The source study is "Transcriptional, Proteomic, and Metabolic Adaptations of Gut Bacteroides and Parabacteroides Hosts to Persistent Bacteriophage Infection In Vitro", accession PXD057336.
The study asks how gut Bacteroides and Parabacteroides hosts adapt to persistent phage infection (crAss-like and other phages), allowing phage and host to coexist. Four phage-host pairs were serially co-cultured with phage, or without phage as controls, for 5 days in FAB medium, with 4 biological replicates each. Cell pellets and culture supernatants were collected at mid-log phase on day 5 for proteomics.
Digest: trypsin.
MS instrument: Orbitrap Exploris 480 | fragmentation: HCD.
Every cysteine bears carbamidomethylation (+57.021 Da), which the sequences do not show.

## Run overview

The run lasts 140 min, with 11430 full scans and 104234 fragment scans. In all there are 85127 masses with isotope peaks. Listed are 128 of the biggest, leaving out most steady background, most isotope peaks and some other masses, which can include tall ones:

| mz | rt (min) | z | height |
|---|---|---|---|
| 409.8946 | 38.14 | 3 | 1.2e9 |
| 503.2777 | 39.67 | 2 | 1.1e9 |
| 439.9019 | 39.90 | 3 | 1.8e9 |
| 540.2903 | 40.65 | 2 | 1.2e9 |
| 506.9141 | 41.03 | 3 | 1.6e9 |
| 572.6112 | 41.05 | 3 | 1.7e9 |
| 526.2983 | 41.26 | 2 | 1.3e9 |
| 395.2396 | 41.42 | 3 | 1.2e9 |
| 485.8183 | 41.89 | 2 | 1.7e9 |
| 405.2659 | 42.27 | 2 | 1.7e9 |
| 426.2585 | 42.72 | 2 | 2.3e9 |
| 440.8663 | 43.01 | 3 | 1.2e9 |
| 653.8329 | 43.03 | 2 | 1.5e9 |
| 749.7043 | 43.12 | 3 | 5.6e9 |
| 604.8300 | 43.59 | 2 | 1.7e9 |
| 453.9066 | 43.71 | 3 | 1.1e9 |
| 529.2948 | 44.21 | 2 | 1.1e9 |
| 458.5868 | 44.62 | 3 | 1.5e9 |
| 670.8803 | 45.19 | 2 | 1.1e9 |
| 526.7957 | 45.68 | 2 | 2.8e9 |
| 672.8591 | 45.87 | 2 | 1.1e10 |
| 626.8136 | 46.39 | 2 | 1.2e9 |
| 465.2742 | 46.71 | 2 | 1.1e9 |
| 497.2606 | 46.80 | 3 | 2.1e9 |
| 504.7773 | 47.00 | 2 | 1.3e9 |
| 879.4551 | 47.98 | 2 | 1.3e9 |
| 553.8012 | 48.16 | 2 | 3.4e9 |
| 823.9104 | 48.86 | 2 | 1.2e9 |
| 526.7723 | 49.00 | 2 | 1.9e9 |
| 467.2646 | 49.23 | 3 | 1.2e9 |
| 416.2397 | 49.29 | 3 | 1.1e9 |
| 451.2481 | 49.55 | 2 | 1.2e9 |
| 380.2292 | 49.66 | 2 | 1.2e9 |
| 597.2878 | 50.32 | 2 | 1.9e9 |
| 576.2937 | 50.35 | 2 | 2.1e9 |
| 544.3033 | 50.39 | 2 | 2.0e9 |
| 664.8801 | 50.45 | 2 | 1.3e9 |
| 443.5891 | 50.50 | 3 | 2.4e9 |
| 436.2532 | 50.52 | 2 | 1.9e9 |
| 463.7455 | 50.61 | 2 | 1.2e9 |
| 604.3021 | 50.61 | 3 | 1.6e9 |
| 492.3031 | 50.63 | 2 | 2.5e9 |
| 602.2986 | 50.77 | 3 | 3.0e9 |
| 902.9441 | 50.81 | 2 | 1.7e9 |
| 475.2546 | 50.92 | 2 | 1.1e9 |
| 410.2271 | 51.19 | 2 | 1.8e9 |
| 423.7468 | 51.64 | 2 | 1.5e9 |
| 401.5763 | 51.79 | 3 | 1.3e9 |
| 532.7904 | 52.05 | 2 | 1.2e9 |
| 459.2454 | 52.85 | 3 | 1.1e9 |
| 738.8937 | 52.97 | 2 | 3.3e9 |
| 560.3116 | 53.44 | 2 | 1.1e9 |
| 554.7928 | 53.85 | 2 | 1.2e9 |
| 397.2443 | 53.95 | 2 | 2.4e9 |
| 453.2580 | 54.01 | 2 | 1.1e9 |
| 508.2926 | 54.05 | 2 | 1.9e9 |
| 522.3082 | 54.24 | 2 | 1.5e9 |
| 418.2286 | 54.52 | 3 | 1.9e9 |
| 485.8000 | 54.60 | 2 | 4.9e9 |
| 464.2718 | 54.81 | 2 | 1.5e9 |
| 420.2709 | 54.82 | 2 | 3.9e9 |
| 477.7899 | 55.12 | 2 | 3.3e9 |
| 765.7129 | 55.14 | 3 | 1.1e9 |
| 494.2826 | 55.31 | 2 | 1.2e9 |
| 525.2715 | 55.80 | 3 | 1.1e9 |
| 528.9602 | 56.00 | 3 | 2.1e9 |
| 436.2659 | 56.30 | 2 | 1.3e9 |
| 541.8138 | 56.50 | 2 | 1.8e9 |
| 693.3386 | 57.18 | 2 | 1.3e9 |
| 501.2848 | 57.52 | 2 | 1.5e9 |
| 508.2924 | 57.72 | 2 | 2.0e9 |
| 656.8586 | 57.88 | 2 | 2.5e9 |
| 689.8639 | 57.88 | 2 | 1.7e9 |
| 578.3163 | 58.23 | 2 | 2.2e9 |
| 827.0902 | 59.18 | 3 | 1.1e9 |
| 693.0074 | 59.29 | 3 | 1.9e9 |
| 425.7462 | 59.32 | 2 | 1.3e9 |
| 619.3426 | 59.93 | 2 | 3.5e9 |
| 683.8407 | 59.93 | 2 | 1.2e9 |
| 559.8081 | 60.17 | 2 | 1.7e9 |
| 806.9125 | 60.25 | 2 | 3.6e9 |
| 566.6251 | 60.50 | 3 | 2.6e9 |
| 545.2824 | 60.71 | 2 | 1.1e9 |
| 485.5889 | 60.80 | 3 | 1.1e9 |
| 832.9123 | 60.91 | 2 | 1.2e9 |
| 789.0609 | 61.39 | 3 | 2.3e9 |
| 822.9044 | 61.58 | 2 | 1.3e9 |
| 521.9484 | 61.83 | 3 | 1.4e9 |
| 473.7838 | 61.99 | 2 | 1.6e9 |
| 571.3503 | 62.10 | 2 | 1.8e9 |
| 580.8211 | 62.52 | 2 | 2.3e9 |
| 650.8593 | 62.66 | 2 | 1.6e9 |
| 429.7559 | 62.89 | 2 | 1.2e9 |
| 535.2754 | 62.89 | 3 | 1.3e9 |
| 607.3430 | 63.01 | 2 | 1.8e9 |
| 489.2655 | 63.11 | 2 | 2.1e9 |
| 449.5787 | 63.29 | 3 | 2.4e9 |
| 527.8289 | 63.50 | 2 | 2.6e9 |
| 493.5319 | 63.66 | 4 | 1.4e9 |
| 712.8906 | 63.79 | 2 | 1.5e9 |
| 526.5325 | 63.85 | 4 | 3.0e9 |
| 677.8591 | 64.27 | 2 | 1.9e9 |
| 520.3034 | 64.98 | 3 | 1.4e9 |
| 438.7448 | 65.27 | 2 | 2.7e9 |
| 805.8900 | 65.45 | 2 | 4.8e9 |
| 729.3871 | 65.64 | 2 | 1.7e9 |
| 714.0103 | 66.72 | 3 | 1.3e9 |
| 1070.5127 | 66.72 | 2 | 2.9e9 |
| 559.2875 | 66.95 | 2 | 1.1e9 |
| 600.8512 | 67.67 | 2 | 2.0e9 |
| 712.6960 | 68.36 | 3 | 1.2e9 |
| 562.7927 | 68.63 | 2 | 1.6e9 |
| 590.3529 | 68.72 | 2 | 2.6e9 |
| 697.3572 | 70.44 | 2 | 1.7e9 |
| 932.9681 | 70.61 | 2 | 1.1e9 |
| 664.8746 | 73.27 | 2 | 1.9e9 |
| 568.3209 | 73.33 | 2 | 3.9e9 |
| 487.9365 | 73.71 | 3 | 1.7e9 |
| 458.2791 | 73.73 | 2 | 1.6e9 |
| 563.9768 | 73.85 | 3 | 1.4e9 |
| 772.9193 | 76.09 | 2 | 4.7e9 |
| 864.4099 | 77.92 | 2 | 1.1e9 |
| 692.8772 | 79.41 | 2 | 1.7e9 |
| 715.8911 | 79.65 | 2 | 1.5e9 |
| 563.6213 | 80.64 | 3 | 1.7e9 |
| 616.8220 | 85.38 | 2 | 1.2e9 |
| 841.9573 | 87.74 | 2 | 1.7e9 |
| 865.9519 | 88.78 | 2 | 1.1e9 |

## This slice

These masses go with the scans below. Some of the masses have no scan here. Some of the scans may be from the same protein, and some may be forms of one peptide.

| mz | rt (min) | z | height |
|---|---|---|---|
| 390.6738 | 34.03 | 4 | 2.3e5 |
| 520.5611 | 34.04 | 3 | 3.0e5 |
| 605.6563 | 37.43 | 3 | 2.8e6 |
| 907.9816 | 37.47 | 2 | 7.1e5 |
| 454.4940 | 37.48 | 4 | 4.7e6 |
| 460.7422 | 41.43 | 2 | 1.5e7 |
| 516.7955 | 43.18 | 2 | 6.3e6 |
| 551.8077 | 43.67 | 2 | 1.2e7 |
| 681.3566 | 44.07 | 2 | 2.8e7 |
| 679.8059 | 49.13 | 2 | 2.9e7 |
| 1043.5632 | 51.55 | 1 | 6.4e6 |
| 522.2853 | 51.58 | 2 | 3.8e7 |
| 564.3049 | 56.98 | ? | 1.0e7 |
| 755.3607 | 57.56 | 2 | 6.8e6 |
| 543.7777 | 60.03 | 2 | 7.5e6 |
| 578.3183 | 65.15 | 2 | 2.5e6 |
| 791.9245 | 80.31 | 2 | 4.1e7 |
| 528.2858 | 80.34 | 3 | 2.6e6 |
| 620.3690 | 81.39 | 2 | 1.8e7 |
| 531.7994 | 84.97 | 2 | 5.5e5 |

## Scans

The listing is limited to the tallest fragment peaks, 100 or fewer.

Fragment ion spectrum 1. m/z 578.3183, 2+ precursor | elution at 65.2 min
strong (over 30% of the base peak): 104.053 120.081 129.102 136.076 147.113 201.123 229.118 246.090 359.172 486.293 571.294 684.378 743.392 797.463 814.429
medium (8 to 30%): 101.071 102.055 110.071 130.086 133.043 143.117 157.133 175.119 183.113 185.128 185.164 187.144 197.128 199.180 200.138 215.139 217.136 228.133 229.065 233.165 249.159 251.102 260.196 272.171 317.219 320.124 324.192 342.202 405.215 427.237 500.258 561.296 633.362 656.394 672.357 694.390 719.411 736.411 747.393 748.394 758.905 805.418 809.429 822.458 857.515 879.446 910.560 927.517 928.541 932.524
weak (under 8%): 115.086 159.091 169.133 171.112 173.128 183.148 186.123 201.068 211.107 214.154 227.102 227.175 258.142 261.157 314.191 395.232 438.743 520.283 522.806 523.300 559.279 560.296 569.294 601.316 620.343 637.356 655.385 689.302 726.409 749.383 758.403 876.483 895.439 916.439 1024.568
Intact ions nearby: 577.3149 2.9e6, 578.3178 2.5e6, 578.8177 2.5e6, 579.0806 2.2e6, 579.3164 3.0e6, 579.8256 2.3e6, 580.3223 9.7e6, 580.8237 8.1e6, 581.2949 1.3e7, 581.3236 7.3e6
What it could be: unknown
Several fragments fit a peptide of similar m/z: MNILLANNPR, 2+, precursor 578.32. Ions: 175.119 (y1), 246.090 (b2), 272.171 (y2), 359.172 (b3), 500.258 (y4), 571.294 (y5), 684.378 (y6), 797.463 (y7)

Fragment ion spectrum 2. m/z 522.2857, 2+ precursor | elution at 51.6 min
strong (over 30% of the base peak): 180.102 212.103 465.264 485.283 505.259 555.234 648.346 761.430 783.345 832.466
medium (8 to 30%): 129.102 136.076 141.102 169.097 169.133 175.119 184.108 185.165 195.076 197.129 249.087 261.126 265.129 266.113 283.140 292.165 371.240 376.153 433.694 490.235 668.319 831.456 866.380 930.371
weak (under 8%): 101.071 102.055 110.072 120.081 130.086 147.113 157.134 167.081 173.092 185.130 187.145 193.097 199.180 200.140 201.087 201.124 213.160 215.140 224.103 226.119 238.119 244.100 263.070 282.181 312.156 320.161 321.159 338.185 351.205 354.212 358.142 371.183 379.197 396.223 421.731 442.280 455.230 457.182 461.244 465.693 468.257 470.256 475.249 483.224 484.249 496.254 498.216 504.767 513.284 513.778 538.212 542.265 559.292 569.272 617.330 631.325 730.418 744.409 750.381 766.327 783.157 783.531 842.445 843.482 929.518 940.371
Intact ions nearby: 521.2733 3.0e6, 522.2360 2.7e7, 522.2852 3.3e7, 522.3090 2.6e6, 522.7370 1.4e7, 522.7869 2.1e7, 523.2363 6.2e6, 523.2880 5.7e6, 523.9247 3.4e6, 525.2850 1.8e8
What it could be:
  NPALYNPVR, very strong
From: Penicillin-binding protein 1A (mrcA_1, A0A6N2U5K5, Bacteroides intestinalis)
Matched peaks: 761.430 (y6), 648.346 (y5), 832.466 (y7), 485.283 (y4), 212.103 (b2), 465.264 (y8²⁺), 371.240 (y3), 283.140 (b3), 266.113 (b3-NH3), 175.119 (y1), 136.076 (Imm-Y), 169.097 (int(PA)), 195.076 (b2-NH3), 184.108 (a2), 197.129 (int(PV)), 169.133 (int(PV-CO)), 141.102 (int(PA-CO)), 265.129 (b3-H2O), 379.197 (b4-NH3), 396.223 (b4), 282.181 (int(PAL)), 157.134 (int(AL-CO)), 354.212 (y3-NH3), 513.284 (precursor-H2O²⁺), 468.257 (y4-NH3), 929.518 (y8), 542.265 (b5-NH3), 559.292 (b5), 185.130 (int(AL)), 744.409 (y6-NH3), 631.325 (y5-NH3)
Likely interfering peptide: LM[Oxidation]DIGCYR, 2+, precursor 522.24. Ions: 261.126 (b2), 338.185 (y2), 376.153 (b3), 498.216 (y3), 555.234 (y4), 668.319 (y5), 783.345 (y6)

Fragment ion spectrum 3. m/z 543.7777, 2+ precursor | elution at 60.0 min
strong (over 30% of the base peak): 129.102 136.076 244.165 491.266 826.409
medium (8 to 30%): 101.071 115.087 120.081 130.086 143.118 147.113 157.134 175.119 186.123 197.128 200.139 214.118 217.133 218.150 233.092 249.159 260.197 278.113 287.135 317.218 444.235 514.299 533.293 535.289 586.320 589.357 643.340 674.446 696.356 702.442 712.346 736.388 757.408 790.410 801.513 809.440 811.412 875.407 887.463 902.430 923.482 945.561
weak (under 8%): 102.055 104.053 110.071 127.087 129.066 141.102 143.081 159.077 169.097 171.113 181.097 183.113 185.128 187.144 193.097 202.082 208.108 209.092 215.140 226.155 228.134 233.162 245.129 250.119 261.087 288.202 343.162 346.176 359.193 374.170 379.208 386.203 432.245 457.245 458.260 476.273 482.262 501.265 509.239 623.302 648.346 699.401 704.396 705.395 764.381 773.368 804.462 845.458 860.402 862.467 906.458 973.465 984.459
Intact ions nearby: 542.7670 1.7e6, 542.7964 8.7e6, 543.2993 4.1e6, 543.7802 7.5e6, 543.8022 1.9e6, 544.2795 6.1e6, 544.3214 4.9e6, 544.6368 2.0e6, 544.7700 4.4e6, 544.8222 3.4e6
What it could be:
  YNLYTDGLK, very strong
From: Penicillin-binding protein 1A (mrcA_1, A0A6N2U5K5, Bacteroides intestinalis)
Matched peaks: 136.076 (Imm-Y), 129.102 (y1-H2O), 147.113 (y1), 278.113 (b2), 809.440 (y7), 696.356 (y6), 533.293 (y5), 130.086 (y1-NH3), 923.482 (y8), 317.218 (y3), 260.197 (y2), 261.087 (b2-NH3), 906.458 (y8-NH3), 374.170 (b3-NH3), 250.119 (a2), 432.245 (y4)
Likely interfering peptide: SNPFEPEIR, 2+, precursor 544.77. Ions: 175.119 (y1), 202.082 (b2), 288.202 (y2), 514.299 (y4), 643.340 (y5), 790.410 (y6), 887.463 (y7)

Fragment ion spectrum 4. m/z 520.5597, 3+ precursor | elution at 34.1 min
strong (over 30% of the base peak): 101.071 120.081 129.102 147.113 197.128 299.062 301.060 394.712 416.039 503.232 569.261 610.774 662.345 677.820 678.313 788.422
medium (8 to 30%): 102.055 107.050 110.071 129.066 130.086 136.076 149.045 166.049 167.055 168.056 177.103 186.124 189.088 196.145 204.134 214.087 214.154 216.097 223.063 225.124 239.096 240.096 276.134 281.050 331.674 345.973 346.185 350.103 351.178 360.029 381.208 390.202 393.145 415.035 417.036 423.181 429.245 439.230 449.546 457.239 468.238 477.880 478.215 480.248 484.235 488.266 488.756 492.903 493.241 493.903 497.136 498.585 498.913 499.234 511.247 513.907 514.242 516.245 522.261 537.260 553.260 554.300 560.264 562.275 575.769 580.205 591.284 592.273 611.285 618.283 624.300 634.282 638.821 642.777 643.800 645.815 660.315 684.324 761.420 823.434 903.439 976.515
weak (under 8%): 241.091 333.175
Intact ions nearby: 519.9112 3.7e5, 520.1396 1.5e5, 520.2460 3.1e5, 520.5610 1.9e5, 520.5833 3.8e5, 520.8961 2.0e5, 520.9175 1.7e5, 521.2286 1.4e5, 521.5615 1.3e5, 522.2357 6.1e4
What it could be:
  AGFM[Oxidation]SM[Oxidation]DPHNGHVK, strong
From: Penicillin-binding protein 1A (mrcA_1, A0A6N2U5K5, Bacteroides intestinalis)
Matched peaks: 394.712 (y7²⁺), 129.102 (y1-H2O), 120.081 (Imm-F), 101.071 (a2), 569.261 (y10²⁺), 147.113 (y1), 788.422 (y7), 610.774 (y11-CH4SO²⁺), 642.777 (y11²⁺), 129.066 (b2), 130.086 (y1-NH3), 346.185 (y6²⁺), 554.300 (y5), 276.134 (b3), 497.136 (int(M[Oxidation]SM[Oxidation]D)), 110.071 (Imm-H), 903.439 (y8), 537.260 (y10-CH4SO²⁺), 350.103 (int(SM[Oxidation]D))

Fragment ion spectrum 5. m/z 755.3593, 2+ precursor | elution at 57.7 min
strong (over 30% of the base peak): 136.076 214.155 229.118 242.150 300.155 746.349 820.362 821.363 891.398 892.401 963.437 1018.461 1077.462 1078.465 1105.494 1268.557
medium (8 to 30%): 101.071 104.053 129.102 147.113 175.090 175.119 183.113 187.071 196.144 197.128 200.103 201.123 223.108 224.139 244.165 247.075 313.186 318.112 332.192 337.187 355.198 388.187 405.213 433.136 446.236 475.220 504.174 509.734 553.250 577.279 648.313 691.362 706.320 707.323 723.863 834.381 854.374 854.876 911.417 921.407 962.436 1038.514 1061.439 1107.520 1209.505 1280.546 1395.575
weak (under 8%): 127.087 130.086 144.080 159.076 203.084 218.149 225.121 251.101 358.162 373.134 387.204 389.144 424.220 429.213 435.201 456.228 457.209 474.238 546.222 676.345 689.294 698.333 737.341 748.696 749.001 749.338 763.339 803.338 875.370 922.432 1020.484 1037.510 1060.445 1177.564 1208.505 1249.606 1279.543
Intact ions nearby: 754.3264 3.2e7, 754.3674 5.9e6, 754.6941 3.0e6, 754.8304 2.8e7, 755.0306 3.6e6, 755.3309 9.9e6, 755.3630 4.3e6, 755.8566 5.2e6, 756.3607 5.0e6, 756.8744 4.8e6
What it could be:
  QLYSPSADNVMER, strong
From: Penicillin-binding protein 1A (mrcA_1, A0A6N2U5K5, Bacteroides intestinalis)
Matched peaks: 1018.461 (y9), 1268.557 (y11), 214.155 (a2), 1105.494 (y10), 746.349 (precursor-H2O²⁺), 136.076 (Imm-Y), 242.150 (b2), 509.734 (y9²⁺), 224.139 (b2-H2O), 104.053 (Imm-M), 405.213 (b3), 175.119 (y1), 921.407 (y8), 648.313 (y5), 101.071 (a1), 834.381 (y7), 388.187 (b3-NH3), 475.220 (b4-NH3), 553.250 (y10²⁺), 763.339 (y6), 474.238 (b4-H2O), 387.204 (b3-H2O), 225.121 (b2-NH3), 435.201 (y3)
Likely interfering peptide: IDAMDAANEMNNAK, 2+, precursor 754.33. Ions: 147.113 (y1), 218.149 (y2), 229.118 (b2), 300.155 (b3), 332.192 (y3), 446.236 (y4), 546.222 (b5), 577.279 (y5), 706.320 (y6), 820.362 (y7), 891.398 (y8), 962.436 (y9), 1077.462 (y10), 1208.505 (y11), 1279.543 (y12)

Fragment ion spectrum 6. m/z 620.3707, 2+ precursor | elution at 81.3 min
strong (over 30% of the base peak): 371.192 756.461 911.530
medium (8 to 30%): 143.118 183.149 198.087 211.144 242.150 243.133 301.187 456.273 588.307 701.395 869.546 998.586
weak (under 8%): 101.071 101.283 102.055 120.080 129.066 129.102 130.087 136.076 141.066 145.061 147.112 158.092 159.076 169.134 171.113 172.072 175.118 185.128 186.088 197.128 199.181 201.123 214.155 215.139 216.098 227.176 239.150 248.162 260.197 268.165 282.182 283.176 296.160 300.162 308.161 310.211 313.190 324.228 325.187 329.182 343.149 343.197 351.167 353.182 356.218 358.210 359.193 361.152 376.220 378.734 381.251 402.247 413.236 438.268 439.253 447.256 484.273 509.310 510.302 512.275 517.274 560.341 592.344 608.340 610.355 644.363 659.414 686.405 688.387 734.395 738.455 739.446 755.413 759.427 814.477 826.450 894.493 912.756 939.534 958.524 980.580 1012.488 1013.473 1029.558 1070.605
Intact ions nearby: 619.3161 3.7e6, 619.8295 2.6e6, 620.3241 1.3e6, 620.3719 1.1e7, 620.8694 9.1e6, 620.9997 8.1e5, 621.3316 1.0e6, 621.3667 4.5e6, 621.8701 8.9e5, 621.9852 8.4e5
What it could be:
  AGIEIPVLAQTK, very strong
From: Aspartate-alanine antiporter (aspT, A0A3E4I627, Bacteroides intestinalis)
Matched peaks: 756.461 (y7), 371.192 (b4), 242.150 (b3), 143.118 (int(GI-CO)), 869.546 (y8), 998.586 (y9), 211.144 (int(IP)), 183.149 (int(IP-CO)), 243.133 (int(IE)), 560.341 (y5), 197.128 (int(PV)), 447.256 (y4), 343.197 (a4), 310.211 (int(IPV)), 171.113 (int(GI)), 484.273 (b5), 439.253 (int(EIPV)), 378.734 (y7²⁺), 147.112 (y1), 129.102 (y1-H2O), 101.071 (a2), 215.139 (int(IE-CO)), 509.310 (int(PVLAQ)), 353.182 (b4-H2O), 214.155 (a3), 610.355 (int(PVLAQT)), 376.220 (y3), 102.055 (Imm-E), 738.455 (y7-H2O), 413.236 (int(GIEI)), 248.162 (y2), 381.251 (int(PVLA)), 659.414 (y6), 169.134 (int(PV-CO)), 358.210 (y3-H2O), 359.193 (y3-NH3), 356.218 (int(IEI)), 185.128 (int(LA)), 130.087 (y1-NH3), 980.580 (y9-H2O), 129.066 (b2)
Likely interfering peptide: GTGIPLIADGGLR, 2+, precursor 620.36. Ions: 159.076 (b2), 175.118 (y1), 216.098 (b3), 329.182 (b4), 402.247 (y4), 517.274 (y5), 588.307 (y6), 701.395 (y7), 814.477 (y8), 911.530 (y9)

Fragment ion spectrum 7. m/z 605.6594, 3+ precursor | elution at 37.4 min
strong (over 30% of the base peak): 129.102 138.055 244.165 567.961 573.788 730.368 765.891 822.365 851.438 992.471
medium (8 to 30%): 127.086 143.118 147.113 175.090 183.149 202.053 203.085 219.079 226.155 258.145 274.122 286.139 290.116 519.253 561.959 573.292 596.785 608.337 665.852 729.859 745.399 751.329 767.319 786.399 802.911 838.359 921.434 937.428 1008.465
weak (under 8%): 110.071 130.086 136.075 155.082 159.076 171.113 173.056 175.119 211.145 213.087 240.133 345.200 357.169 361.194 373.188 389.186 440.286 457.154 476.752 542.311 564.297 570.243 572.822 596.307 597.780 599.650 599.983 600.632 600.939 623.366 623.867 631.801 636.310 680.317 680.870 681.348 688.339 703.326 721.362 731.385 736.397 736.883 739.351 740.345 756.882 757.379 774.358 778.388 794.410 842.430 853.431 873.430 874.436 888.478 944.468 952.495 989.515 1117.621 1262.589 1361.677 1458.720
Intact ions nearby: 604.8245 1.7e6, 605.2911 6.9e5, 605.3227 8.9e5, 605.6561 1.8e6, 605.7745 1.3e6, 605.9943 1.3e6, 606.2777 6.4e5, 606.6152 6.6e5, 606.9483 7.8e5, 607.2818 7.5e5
What it could be:
  LPDEDKKEEYKPVPK, strong
From: M56 family peptidase (DWZ32_03930, A0AB37MCX2, Bacteroides intestinalis)
Matched peaks: 567.961 (y14³⁺), 851.438 (y14²⁺), 244.165 (y2), 129.102 (y1-H2O), 802.911 (y13²⁺), 147.113 (y1), 786.399 (b13²⁺), 745.399 (y12²⁺), 183.149 (a2), 226.155 (y2-H2O), 599.983 (precursor-NH3³⁺), 440.286 (y4), 570.243 (b5), 623.867 (y10²⁺ isotope), 623.366 (y10²⁺), 130.086 (y1-NH3), 842.430 (y14-H2O²⁺), 211.145 (b2), 599.650 (precursor-H2O³⁺), 457.154 (int(PDED)), 136.075 (Imm-Y), 736.883 (y12-NH3²⁺), 688.339 (b11²⁺), 680.317 (b6-H2O), 680.870 (y11²⁺), 1117.621 (y9), 736.397 (y12-H2O²⁺)
Likely interfering peptide: AM[Oxidation]AVASEQEMK, 2+, precursor 605.78. Ions: 219.079 (b2), 290.116 (b3), 389.186 (b4), 751.329 (y6), 822.365 (y7), 921.434 (y8), 992.471 (y9)

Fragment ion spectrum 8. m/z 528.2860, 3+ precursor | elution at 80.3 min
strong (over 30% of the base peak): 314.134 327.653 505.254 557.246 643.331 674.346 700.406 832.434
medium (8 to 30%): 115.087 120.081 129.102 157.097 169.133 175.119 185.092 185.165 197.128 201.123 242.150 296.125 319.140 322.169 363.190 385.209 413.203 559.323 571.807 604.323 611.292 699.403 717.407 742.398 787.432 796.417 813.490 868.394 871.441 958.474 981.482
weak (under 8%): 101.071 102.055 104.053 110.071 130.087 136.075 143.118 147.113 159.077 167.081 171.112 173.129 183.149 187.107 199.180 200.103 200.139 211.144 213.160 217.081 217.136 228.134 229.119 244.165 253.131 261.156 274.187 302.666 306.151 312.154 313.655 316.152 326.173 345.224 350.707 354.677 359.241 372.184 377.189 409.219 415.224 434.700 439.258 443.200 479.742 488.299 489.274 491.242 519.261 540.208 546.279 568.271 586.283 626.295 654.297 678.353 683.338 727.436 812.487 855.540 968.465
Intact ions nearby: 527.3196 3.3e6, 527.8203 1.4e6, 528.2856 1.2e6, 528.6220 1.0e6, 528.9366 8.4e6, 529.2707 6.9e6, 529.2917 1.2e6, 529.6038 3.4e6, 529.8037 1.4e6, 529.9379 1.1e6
What it could be:
  VSQGVDPLLDAEAIR, strong
From: M56 family peptidase (DWZ32_03930, A0AB37MCX2, Bacteroides intestinalis)
Matched peaks: 674.346 (y6), 787.432 (y7), 175.119 (y1), 742.398 (y14²⁺), 559.323 (y5), 385.209 (y7-H2O²⁺), 796.417 (b8), 586.283 (b6), 359.241 (y3), 101.071 (Imm-Q), 102.055 (Imm-E), 568.271 (b6-H2O), 683.338 (b7), 372.184 (b4), 187.107 (b2)
Likely interfering peptide: GTHFNPVDLVCAVR, 3+, precursor 528.94. Ions: 159.077 (b2), 274.187 (y2), 345.224 (y3), 505.254 (y4), 557.246 (b5), 604.323 (y5), 654.297 (b6), 717.407 (y6), 832.434 (y7), 868.394 (b8), 981.482 (b9)

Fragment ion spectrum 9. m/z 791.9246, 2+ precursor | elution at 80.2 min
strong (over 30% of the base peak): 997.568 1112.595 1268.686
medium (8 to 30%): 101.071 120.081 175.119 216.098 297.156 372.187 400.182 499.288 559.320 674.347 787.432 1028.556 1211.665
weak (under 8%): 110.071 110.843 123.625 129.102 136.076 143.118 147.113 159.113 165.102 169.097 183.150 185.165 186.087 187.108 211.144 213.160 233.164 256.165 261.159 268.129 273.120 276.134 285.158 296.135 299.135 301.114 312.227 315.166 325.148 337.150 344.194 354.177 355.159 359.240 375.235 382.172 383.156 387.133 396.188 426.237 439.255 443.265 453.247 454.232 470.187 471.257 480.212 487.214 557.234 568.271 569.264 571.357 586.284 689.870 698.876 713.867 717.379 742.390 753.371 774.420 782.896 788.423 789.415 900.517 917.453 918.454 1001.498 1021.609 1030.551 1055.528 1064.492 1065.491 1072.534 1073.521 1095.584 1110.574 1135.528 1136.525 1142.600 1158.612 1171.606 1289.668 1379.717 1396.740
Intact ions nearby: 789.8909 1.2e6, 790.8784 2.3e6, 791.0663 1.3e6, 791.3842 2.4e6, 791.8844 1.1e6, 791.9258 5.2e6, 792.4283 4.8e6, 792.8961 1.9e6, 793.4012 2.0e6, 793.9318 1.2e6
The same neutral mass as scan 8, in a different charge state and at about the same time. Recurring here: that scan's b4, b6, y1, y3, y5, y6, y7 and y14²⁺.
What it could be:
  VSQGVDPLLDAEAIR, very strong
From: M56 family peptidase (DWZ32_03930, A0AB37MCX2, Bacteroides intestinalis)
Matched peaks: 997.568 (y9), 1112.595 (y10), 1268.686 (y12), 101.071 (Imm-Q), 372.187 (b4), 674.347 (y6), 787.432 (y7), 1211.665 (y11), 559.320 (y5), 400.182 (int(QGVD)), 175.119 (y1), 216.098 (int(SQ)), 297.156 (b3-H2O), 499.288 (y9²⁺), 586.284 (b6), 689.870 (y13-H2O²⁺), 443.265 (a5), 273.120 (int(SQG)), 471.257 (b5), 344.194 (a4), 698.876 (y13²⁺), 285.158 (int(QGV)), 900.517 (y8), 186.087 (int(QG)), 187.108 (b2), 354.177 (b4-H2O), 359.240 (y3), 453.247 (b5-H2O), 568.271 (b6-H2O), 159.113 (a2), 169.097 (b2-H2O), 315.166 (b3), 454.232 (b5-NH3), 742.390 (y14²⁺), 355.159 (b4-NH3), 1379.717 (y13-NH3), 211.144 (int(PL)), 183.150 (int(PL-CO)), 439.255 (int(DPLL)), 1396.740 (y13)
Likely interfering peptide: GIFQAM[Oxidation]EGCPVTVR, 2+, precursor 790.88. Ions: 375.235 (y3), 571.357 (y5), 917.453 (y8), 1064.492 (y9), 1135.528 (y10)

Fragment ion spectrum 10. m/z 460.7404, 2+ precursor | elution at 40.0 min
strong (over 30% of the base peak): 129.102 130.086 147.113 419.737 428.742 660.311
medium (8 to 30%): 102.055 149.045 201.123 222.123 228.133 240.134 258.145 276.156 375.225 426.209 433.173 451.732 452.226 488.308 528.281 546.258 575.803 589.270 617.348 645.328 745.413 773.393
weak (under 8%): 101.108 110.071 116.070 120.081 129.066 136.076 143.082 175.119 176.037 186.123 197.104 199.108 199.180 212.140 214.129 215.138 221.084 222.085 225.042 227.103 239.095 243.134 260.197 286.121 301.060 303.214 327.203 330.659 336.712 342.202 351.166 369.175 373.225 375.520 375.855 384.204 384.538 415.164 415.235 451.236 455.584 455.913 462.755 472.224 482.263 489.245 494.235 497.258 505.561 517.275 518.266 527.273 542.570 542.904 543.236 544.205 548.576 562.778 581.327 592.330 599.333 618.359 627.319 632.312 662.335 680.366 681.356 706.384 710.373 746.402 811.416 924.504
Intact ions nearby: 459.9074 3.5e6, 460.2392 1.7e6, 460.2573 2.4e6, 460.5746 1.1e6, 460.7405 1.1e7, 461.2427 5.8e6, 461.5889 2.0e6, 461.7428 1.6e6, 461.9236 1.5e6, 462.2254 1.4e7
What it could be: no peptide assigned

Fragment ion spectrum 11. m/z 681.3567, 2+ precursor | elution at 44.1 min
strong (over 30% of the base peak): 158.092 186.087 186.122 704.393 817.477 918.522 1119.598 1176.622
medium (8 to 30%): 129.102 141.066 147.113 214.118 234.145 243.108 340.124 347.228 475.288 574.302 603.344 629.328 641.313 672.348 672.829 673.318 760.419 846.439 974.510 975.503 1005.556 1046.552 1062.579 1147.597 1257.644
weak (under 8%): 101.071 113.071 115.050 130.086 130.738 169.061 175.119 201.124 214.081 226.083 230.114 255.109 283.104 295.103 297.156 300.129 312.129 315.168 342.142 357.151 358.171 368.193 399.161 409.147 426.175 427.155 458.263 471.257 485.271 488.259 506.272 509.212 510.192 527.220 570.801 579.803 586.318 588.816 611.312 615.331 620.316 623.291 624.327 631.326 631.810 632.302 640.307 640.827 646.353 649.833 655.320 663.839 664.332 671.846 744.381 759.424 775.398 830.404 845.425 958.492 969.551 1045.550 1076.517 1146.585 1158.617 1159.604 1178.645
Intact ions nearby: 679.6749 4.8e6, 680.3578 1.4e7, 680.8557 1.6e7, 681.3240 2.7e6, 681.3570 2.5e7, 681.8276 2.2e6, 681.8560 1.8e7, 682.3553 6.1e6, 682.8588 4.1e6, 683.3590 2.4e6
What it could be:
  NAGGGSTITQQLSK, very strong
From: Penicillin-binding protein 1A (mrcA_1, A0A6N2U5K5, Bacteroides intestinalis)
Matched peaks: 1176.622 (y12), 186.087 (b2), 158.092 (a2), 704.393 (y6), 918.522 (y8), 1119.598 (y11), 817.477 (y7), 234.145 (y2), 1062.579 (y10), 1005.556 (y9), 603.344 (y5), 243.108 (b3), 475.288 (y4), 147.113 (y1), 347.228 (y3), 672.348 (precursor-H2O²⁺), 340.124 (b5-NH3), 129.102 (y1-H2O), 300.129 (b4), 169.061 (b2-NH3), 226.083 (b3-NH3), 1045.550 (y10-NH3), 1158.617 (y12-H2O), 579.803 (y12-H2O²⁺), 115.050 (int(GG)), 586.318 (y5-NH3), 1159.604 (y12-NH3), 588.816 (y12²⁺), 427.155 (b6-NH3), 527.220 (b7-H2O), 357.151 (b5), 471.257 (int(ITQQ)), 640.307 (b8-H2O), 130.086 (y1-NH3), 283.104 (b4-NH3), 358.171 (int(TQQ)), 230.114 (int(TQ)), 458.263 (y4-NH3), 615.331 (y13-H2O²⁺), 201.124 (int(LS)), 624.327 (y13²⁺), 101.071 (Imm-Q), 426.175 (b6-H2O)

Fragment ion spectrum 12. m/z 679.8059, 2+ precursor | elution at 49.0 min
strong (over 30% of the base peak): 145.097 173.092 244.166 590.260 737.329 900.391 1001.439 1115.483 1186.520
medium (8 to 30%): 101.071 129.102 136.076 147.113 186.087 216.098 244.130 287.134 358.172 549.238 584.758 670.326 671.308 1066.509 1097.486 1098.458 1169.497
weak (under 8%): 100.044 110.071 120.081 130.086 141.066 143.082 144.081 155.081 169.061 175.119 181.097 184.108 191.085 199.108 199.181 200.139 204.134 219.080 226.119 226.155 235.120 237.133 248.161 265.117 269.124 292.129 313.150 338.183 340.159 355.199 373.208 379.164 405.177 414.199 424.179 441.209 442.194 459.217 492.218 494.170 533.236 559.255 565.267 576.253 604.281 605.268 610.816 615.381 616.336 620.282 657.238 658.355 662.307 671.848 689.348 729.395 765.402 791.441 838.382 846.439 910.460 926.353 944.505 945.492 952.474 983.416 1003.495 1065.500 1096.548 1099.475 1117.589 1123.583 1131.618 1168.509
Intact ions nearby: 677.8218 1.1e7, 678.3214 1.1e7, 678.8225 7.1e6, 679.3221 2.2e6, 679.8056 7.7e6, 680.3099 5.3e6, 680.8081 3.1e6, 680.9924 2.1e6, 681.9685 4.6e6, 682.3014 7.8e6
What it could be:
  TAANTYFGCEPK, very strong
From: Penicillin-binding protein 1A (mrcA_1, A0A6N2U5K5, Bacteroides intestinalis)
Matched peaks: 173.092 (b2), 145.097 (a2), 737.329 (y6), 900.391 (y7), 1001.439 (y8), 590.260 (y5), 1186.520 (y10), 1115.483 (y9), 244.166 (y2), 129.102 (y1-H2O), 244.130 (b3), 136.076 (Imm-Y), 1098.458 (y9-NH3), 1169.497 (y10-NH3), 186.087 (int(AN)), 147.113 (y1), 549.238 (y9-H2O²⁺), 287.134 (int(ANT)), 358.172 (b4), 584.758 (y10-H2O²⁺), 216.098 (int(NT)), 492.218 (y8-H2O²⁺), 355.199 (y3-H2O), 269.124 (int(ANT-H2O)), 226.119 (b3-H2O), 459.217 (b5), 143.082 (int(AA)), 533.236 (y4), 441.209 (b5-H2O), 1168.509 (y10-H2O), 226.155 (y2-H2O), 130.086 (y1-NH3), 442.194 (b5-NH3), 373.208 (y3), 120.081 (Imm-F), 155.081 (b2-H2O), 494.170 (int(FGCE)), 340.159 (b4-H2O), 265.117 (int(TY)), 620.282 (y11-H2O²⁺), 379.164 (int(NTY))

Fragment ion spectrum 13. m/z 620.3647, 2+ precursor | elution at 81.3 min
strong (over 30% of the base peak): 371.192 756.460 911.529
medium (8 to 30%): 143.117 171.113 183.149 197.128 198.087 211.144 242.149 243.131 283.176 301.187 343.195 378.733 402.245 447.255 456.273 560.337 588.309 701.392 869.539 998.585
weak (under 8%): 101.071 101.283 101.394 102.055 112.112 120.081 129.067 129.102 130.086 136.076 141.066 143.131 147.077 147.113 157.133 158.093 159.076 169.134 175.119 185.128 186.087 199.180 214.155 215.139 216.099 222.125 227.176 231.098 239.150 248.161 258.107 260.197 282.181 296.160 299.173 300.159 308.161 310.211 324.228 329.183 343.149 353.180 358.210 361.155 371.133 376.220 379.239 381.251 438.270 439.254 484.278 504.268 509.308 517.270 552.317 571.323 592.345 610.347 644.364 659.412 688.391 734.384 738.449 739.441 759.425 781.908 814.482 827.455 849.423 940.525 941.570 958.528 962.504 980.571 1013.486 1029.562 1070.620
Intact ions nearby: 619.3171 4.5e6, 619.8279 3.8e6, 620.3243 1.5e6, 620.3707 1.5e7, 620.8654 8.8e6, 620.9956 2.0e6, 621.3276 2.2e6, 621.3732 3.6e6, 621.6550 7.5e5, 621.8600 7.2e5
Same precursor as scan 6 and at about the same time. Shared peaks include scan 6's y3, y4, y5, y6, y7, y7²⁺, y8 and y9.
What it could be:
  AGIEIPVLAQTK, strong
From: Aspartate-alanine antiporter (aspT, A0A3E4I627, Bacteroides intestinalis)
Matched peaks: 756.460 (y7), 371.192 (b4), 242.149 (b3), 869.539 (y8), 998.585 (y9), 343.195 (a4), 560.337 (y5), 447.255 (y4), 378.733 (y7²⁺), 310.211 (int(IPV)), 129.102 (y1-H2O), 439.254 (int(EIPV)), 484.278 (b5), 509.308 (int(PVLAQ)), 376.220 (y3), 147.113 (y1), 101.071 (a2), 353.180 (b4-H2O), 248.161 (y2), 214.155 (a3), 381.251 (int(PVLA)), 358.210 (y3-H2O), 102.055 (Imm-E), 659.412 (y6), 738.449 (y7-H2O), 739.441 (y7-NH3), 130.086 (y1-NH3), 980.571 (y9-H2O), 129.067 (b2)
Likely interfering peptide: GTGIPLIADGGLR, 2+, precursor 620.36. Ions: 159.076 (b2), 175.119 (y1), 216.099 (b3), 329.183 (b4), 402.245 (y4), 517.270 (y5), 588.309 (y6), 701.392 (y7), 814.482 (y8), 911.529 (y9)

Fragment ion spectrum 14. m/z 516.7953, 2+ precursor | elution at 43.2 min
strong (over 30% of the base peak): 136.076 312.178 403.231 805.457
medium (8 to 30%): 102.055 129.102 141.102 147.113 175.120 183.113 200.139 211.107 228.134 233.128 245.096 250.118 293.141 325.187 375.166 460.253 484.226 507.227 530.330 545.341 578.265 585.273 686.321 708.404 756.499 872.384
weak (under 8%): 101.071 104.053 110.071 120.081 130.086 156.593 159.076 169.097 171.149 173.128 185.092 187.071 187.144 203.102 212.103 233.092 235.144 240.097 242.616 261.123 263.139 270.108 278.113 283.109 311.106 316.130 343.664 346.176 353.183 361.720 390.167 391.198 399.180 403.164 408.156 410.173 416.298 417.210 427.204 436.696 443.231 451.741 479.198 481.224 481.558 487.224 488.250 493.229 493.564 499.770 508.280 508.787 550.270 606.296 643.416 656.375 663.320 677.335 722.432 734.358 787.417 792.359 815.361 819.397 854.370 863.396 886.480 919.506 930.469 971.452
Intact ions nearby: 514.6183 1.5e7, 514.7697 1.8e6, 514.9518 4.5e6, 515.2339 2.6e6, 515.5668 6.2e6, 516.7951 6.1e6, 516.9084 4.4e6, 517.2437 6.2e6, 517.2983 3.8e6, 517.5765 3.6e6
What it could be:
  LNPYELKR, very strong
From: Penicillin-binding protein 1A (mrcA_1, A0A6N2U5K5, Bacteroides intestinalis)
Matched peaks: 805.457 (y6), 403.231 (y6²⁺), 136.076 (Imm-Y), 228.134 (b2), 175.120 (y1), 102.055 (Imm-E), 708.404 (y5), 211.107 (b2-NH3), 545.341 (y4), 325.187 (b3), 460.253 (y7²⁺), 233.128 (int(PY-CO)), 200.139 (a2), 375.166 (int(NPY)), 416.298 (y3), 451.741 (y7-NH3²⁺), 212.103 (int(NP)), 261.123 (int(PY)), 390.167 (int(PYE)), 488.250 (b4), 919.506 (y7), 508.280 (precursor-NH3²⁺)
Likely interfering peptide: APM[Oxidation]YVVGETTGDHR, 3+, precursor 516.91. Ions: 169.097 (b2), 312.178 (y2), 316.130 (b3), 427.204 (y3), 479.198 (b4), 484.226 (y4), 578.265 (b5), 585.273 (y5), 677.335 (b6), 686.321 (y6), 734.358 (b7), 815.361 (y7), 863.396 (b8), 872.384 (y8), 971.452 (y9)

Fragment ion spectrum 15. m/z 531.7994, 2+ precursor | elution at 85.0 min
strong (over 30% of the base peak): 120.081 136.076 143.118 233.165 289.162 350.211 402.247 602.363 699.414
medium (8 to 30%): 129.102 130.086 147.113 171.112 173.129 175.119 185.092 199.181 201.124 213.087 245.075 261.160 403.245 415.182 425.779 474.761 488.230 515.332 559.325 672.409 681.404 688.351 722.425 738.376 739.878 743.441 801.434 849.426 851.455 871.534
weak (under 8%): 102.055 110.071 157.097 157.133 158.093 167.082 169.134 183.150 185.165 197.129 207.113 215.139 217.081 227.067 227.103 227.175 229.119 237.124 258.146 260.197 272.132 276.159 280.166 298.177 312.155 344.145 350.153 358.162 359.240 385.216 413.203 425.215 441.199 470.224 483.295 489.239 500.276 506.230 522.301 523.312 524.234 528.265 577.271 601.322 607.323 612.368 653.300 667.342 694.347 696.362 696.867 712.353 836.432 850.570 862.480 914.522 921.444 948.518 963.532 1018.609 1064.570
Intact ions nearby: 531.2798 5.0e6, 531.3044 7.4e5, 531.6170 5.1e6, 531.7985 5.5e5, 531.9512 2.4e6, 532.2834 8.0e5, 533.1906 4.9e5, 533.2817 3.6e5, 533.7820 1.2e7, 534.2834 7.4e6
What it could be:
  FLLSLPDEK at M+1, strong
From: Acyltransferase (DWX27_06890, A0AAQ0LUN8, Bacteroides intestinalis)
Matched peaks: 120.081 (Imm-F), 233.165 (a2), 801.434 (y7), 488.230 (y4), 129.102 (y1-H2O), 261.160 (b2), 688.351 (y6), 147.113 (y1), 130.086 (y1-NH3), 601.322 (y5), 276.159 (y2), 280.166 (int(SLP-H2O)), 298.177 (int(SLP)), 102.055 (Imm-E), 258.146 (y2-H2O), 413.203 (int(SLPD)), 914.522 (y8), 470.224 (y4-H2O)
Likely interfering peptide: LSDEEFKAIAEAIR, 3+, precursor 531.28. Ions: 175.119 (y1), 201.124 (b2), 359.240 (y3), 672.409 (y6), 743.441 (y7), 871.534 (y8), 1018.609 (y9)

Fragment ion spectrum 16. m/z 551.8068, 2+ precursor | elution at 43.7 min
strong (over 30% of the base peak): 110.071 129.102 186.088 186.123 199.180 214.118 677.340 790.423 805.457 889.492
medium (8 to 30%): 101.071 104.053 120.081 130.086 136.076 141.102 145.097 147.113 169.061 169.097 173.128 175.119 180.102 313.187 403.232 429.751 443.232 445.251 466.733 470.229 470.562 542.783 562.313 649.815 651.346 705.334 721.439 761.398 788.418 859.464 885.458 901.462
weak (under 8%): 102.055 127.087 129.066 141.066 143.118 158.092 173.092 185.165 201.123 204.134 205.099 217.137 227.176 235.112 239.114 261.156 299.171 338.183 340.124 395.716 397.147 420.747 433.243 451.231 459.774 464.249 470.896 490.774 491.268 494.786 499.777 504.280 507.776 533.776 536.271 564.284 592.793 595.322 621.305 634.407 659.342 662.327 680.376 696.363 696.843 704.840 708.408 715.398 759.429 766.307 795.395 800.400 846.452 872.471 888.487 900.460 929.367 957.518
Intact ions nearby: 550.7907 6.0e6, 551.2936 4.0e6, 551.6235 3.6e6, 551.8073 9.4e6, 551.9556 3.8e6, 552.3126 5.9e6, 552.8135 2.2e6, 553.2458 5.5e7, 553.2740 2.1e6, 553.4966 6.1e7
What it could be:
  NVVLDQMRK, very strong
From: Penicillin-binding protein 1A (mrcA_1, A0A6N2U5K5, Bacteroides intestinalis)
Matched peaks: 186.123 (a2), 889.492 (y7), 790.423 (y6), 214.118 (b2), 129.102 (y1-H2O), 677.340 (y5), 147.113 (y1), 445.251 (y7²⁺), 313.187 (b3), 101.071 (Imm-Q), 562.313 (y4), 130.086 (y1-NH3), 651.346 (b6-H2O), 104.053 (Imm-M), 494.786 (y8²⁺), 395.716 (y6²⁺), 872.471 (y7-NH3), 800.400 (b7)
Likely interfering peptide: ANIPLKEYR, 2+, precursor 552.31. Ions: 175.119 (y1), 186.088 (b2), 299.171 (b3), 338.183 (y2), 595.322 (y4), 708.408 (y5), 805.457 (y6)

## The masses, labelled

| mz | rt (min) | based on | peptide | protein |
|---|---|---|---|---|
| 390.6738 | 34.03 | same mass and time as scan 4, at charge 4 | AGFM[Oxidation]SM[Oxidation]DPHNGHVK | Penicillin-binding protein 1A (A0A6N2U5K5) |
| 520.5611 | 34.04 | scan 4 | AGFM[Oxidation]SM[Oxidation]DPHNGHVK | Penicillin-binding protein 1A (A0A6N2U5K5) |
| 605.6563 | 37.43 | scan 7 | LPDEDKKEEYKPVPK | M56 family peptidase (A0AB37MCX2) |
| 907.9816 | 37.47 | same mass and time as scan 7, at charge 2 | LPDEDKKEEYKPVPK | M56 family peptidase (A0AB37MCX2) |
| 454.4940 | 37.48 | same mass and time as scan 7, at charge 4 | LPDEDKKEEYKPVPK | M56 family peptidase (A0AB37MCX2) |
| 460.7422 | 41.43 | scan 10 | no label | - |
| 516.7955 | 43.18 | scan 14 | LNPYELKR | Penicillin-binding protein 1A (A0A6N2U5K5) |
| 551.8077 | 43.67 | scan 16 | NVVLDQMRK | Penicillin-binding protein 1A (A0A6N2U5K5) |
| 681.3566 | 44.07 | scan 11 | NAGGGSTITQQLSK | Penicillin-binding protein 1A (A0A6N2U5K5) |
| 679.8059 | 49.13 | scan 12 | TAANTYFGCEPK | Penicillin-binding protein 1A (A0A6N2U5K5) |
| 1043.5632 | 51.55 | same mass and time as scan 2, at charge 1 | NPALYNPVR | Penicillin-binding protein 1A (A0A6N2U5K5) |
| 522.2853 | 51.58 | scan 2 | NPALYNPVR | Penicillin-binding protein 1A (A0A6N2U5K5) |
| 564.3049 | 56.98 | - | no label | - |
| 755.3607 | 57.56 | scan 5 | QLYSPSADNVMER | Penicillin-binding protein 1A (A0A6N2U5K5) |
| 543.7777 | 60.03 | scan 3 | YNLYTDGLK | Penicillin-binding protein 1A (A0A6N2U5K5) |
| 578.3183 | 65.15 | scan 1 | no label | - |
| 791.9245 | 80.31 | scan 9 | VSQGVDPLLDAEAIR | M56 family peptidase (A0AB37MCX2) |
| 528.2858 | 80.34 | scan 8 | VSQGVDPLLDAEAIR | M56 family peptidase (A0AB37MCX2) |
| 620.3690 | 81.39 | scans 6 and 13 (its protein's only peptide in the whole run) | AGIEIPVLAQTK | aspT (rests on one peptide) |
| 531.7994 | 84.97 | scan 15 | FLLSLPDEK at M+1 | Acyltransferase (A0AAQ0LUN8) |

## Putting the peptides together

- Scans 2, 3, 4, 5, 11, 12, 14 and 16: 8 peptides of Penicillin-binding protein 1A (mrcA_1, A0A6N2U5K5, Bacteroides intestinalis). These scans cover residues 119-145, 187-198, 214-222, 232-240, 327-335, 449-462 and 558-565 of its 773 residues.
- Scans 7, 8 and 9: 2 peptides of M56 family peptidase (DWZ32_03930, A0AB37MCX2, Bacteroides intestinalis). These scans cover residues 538-552 and 631-645 of its 676 residues.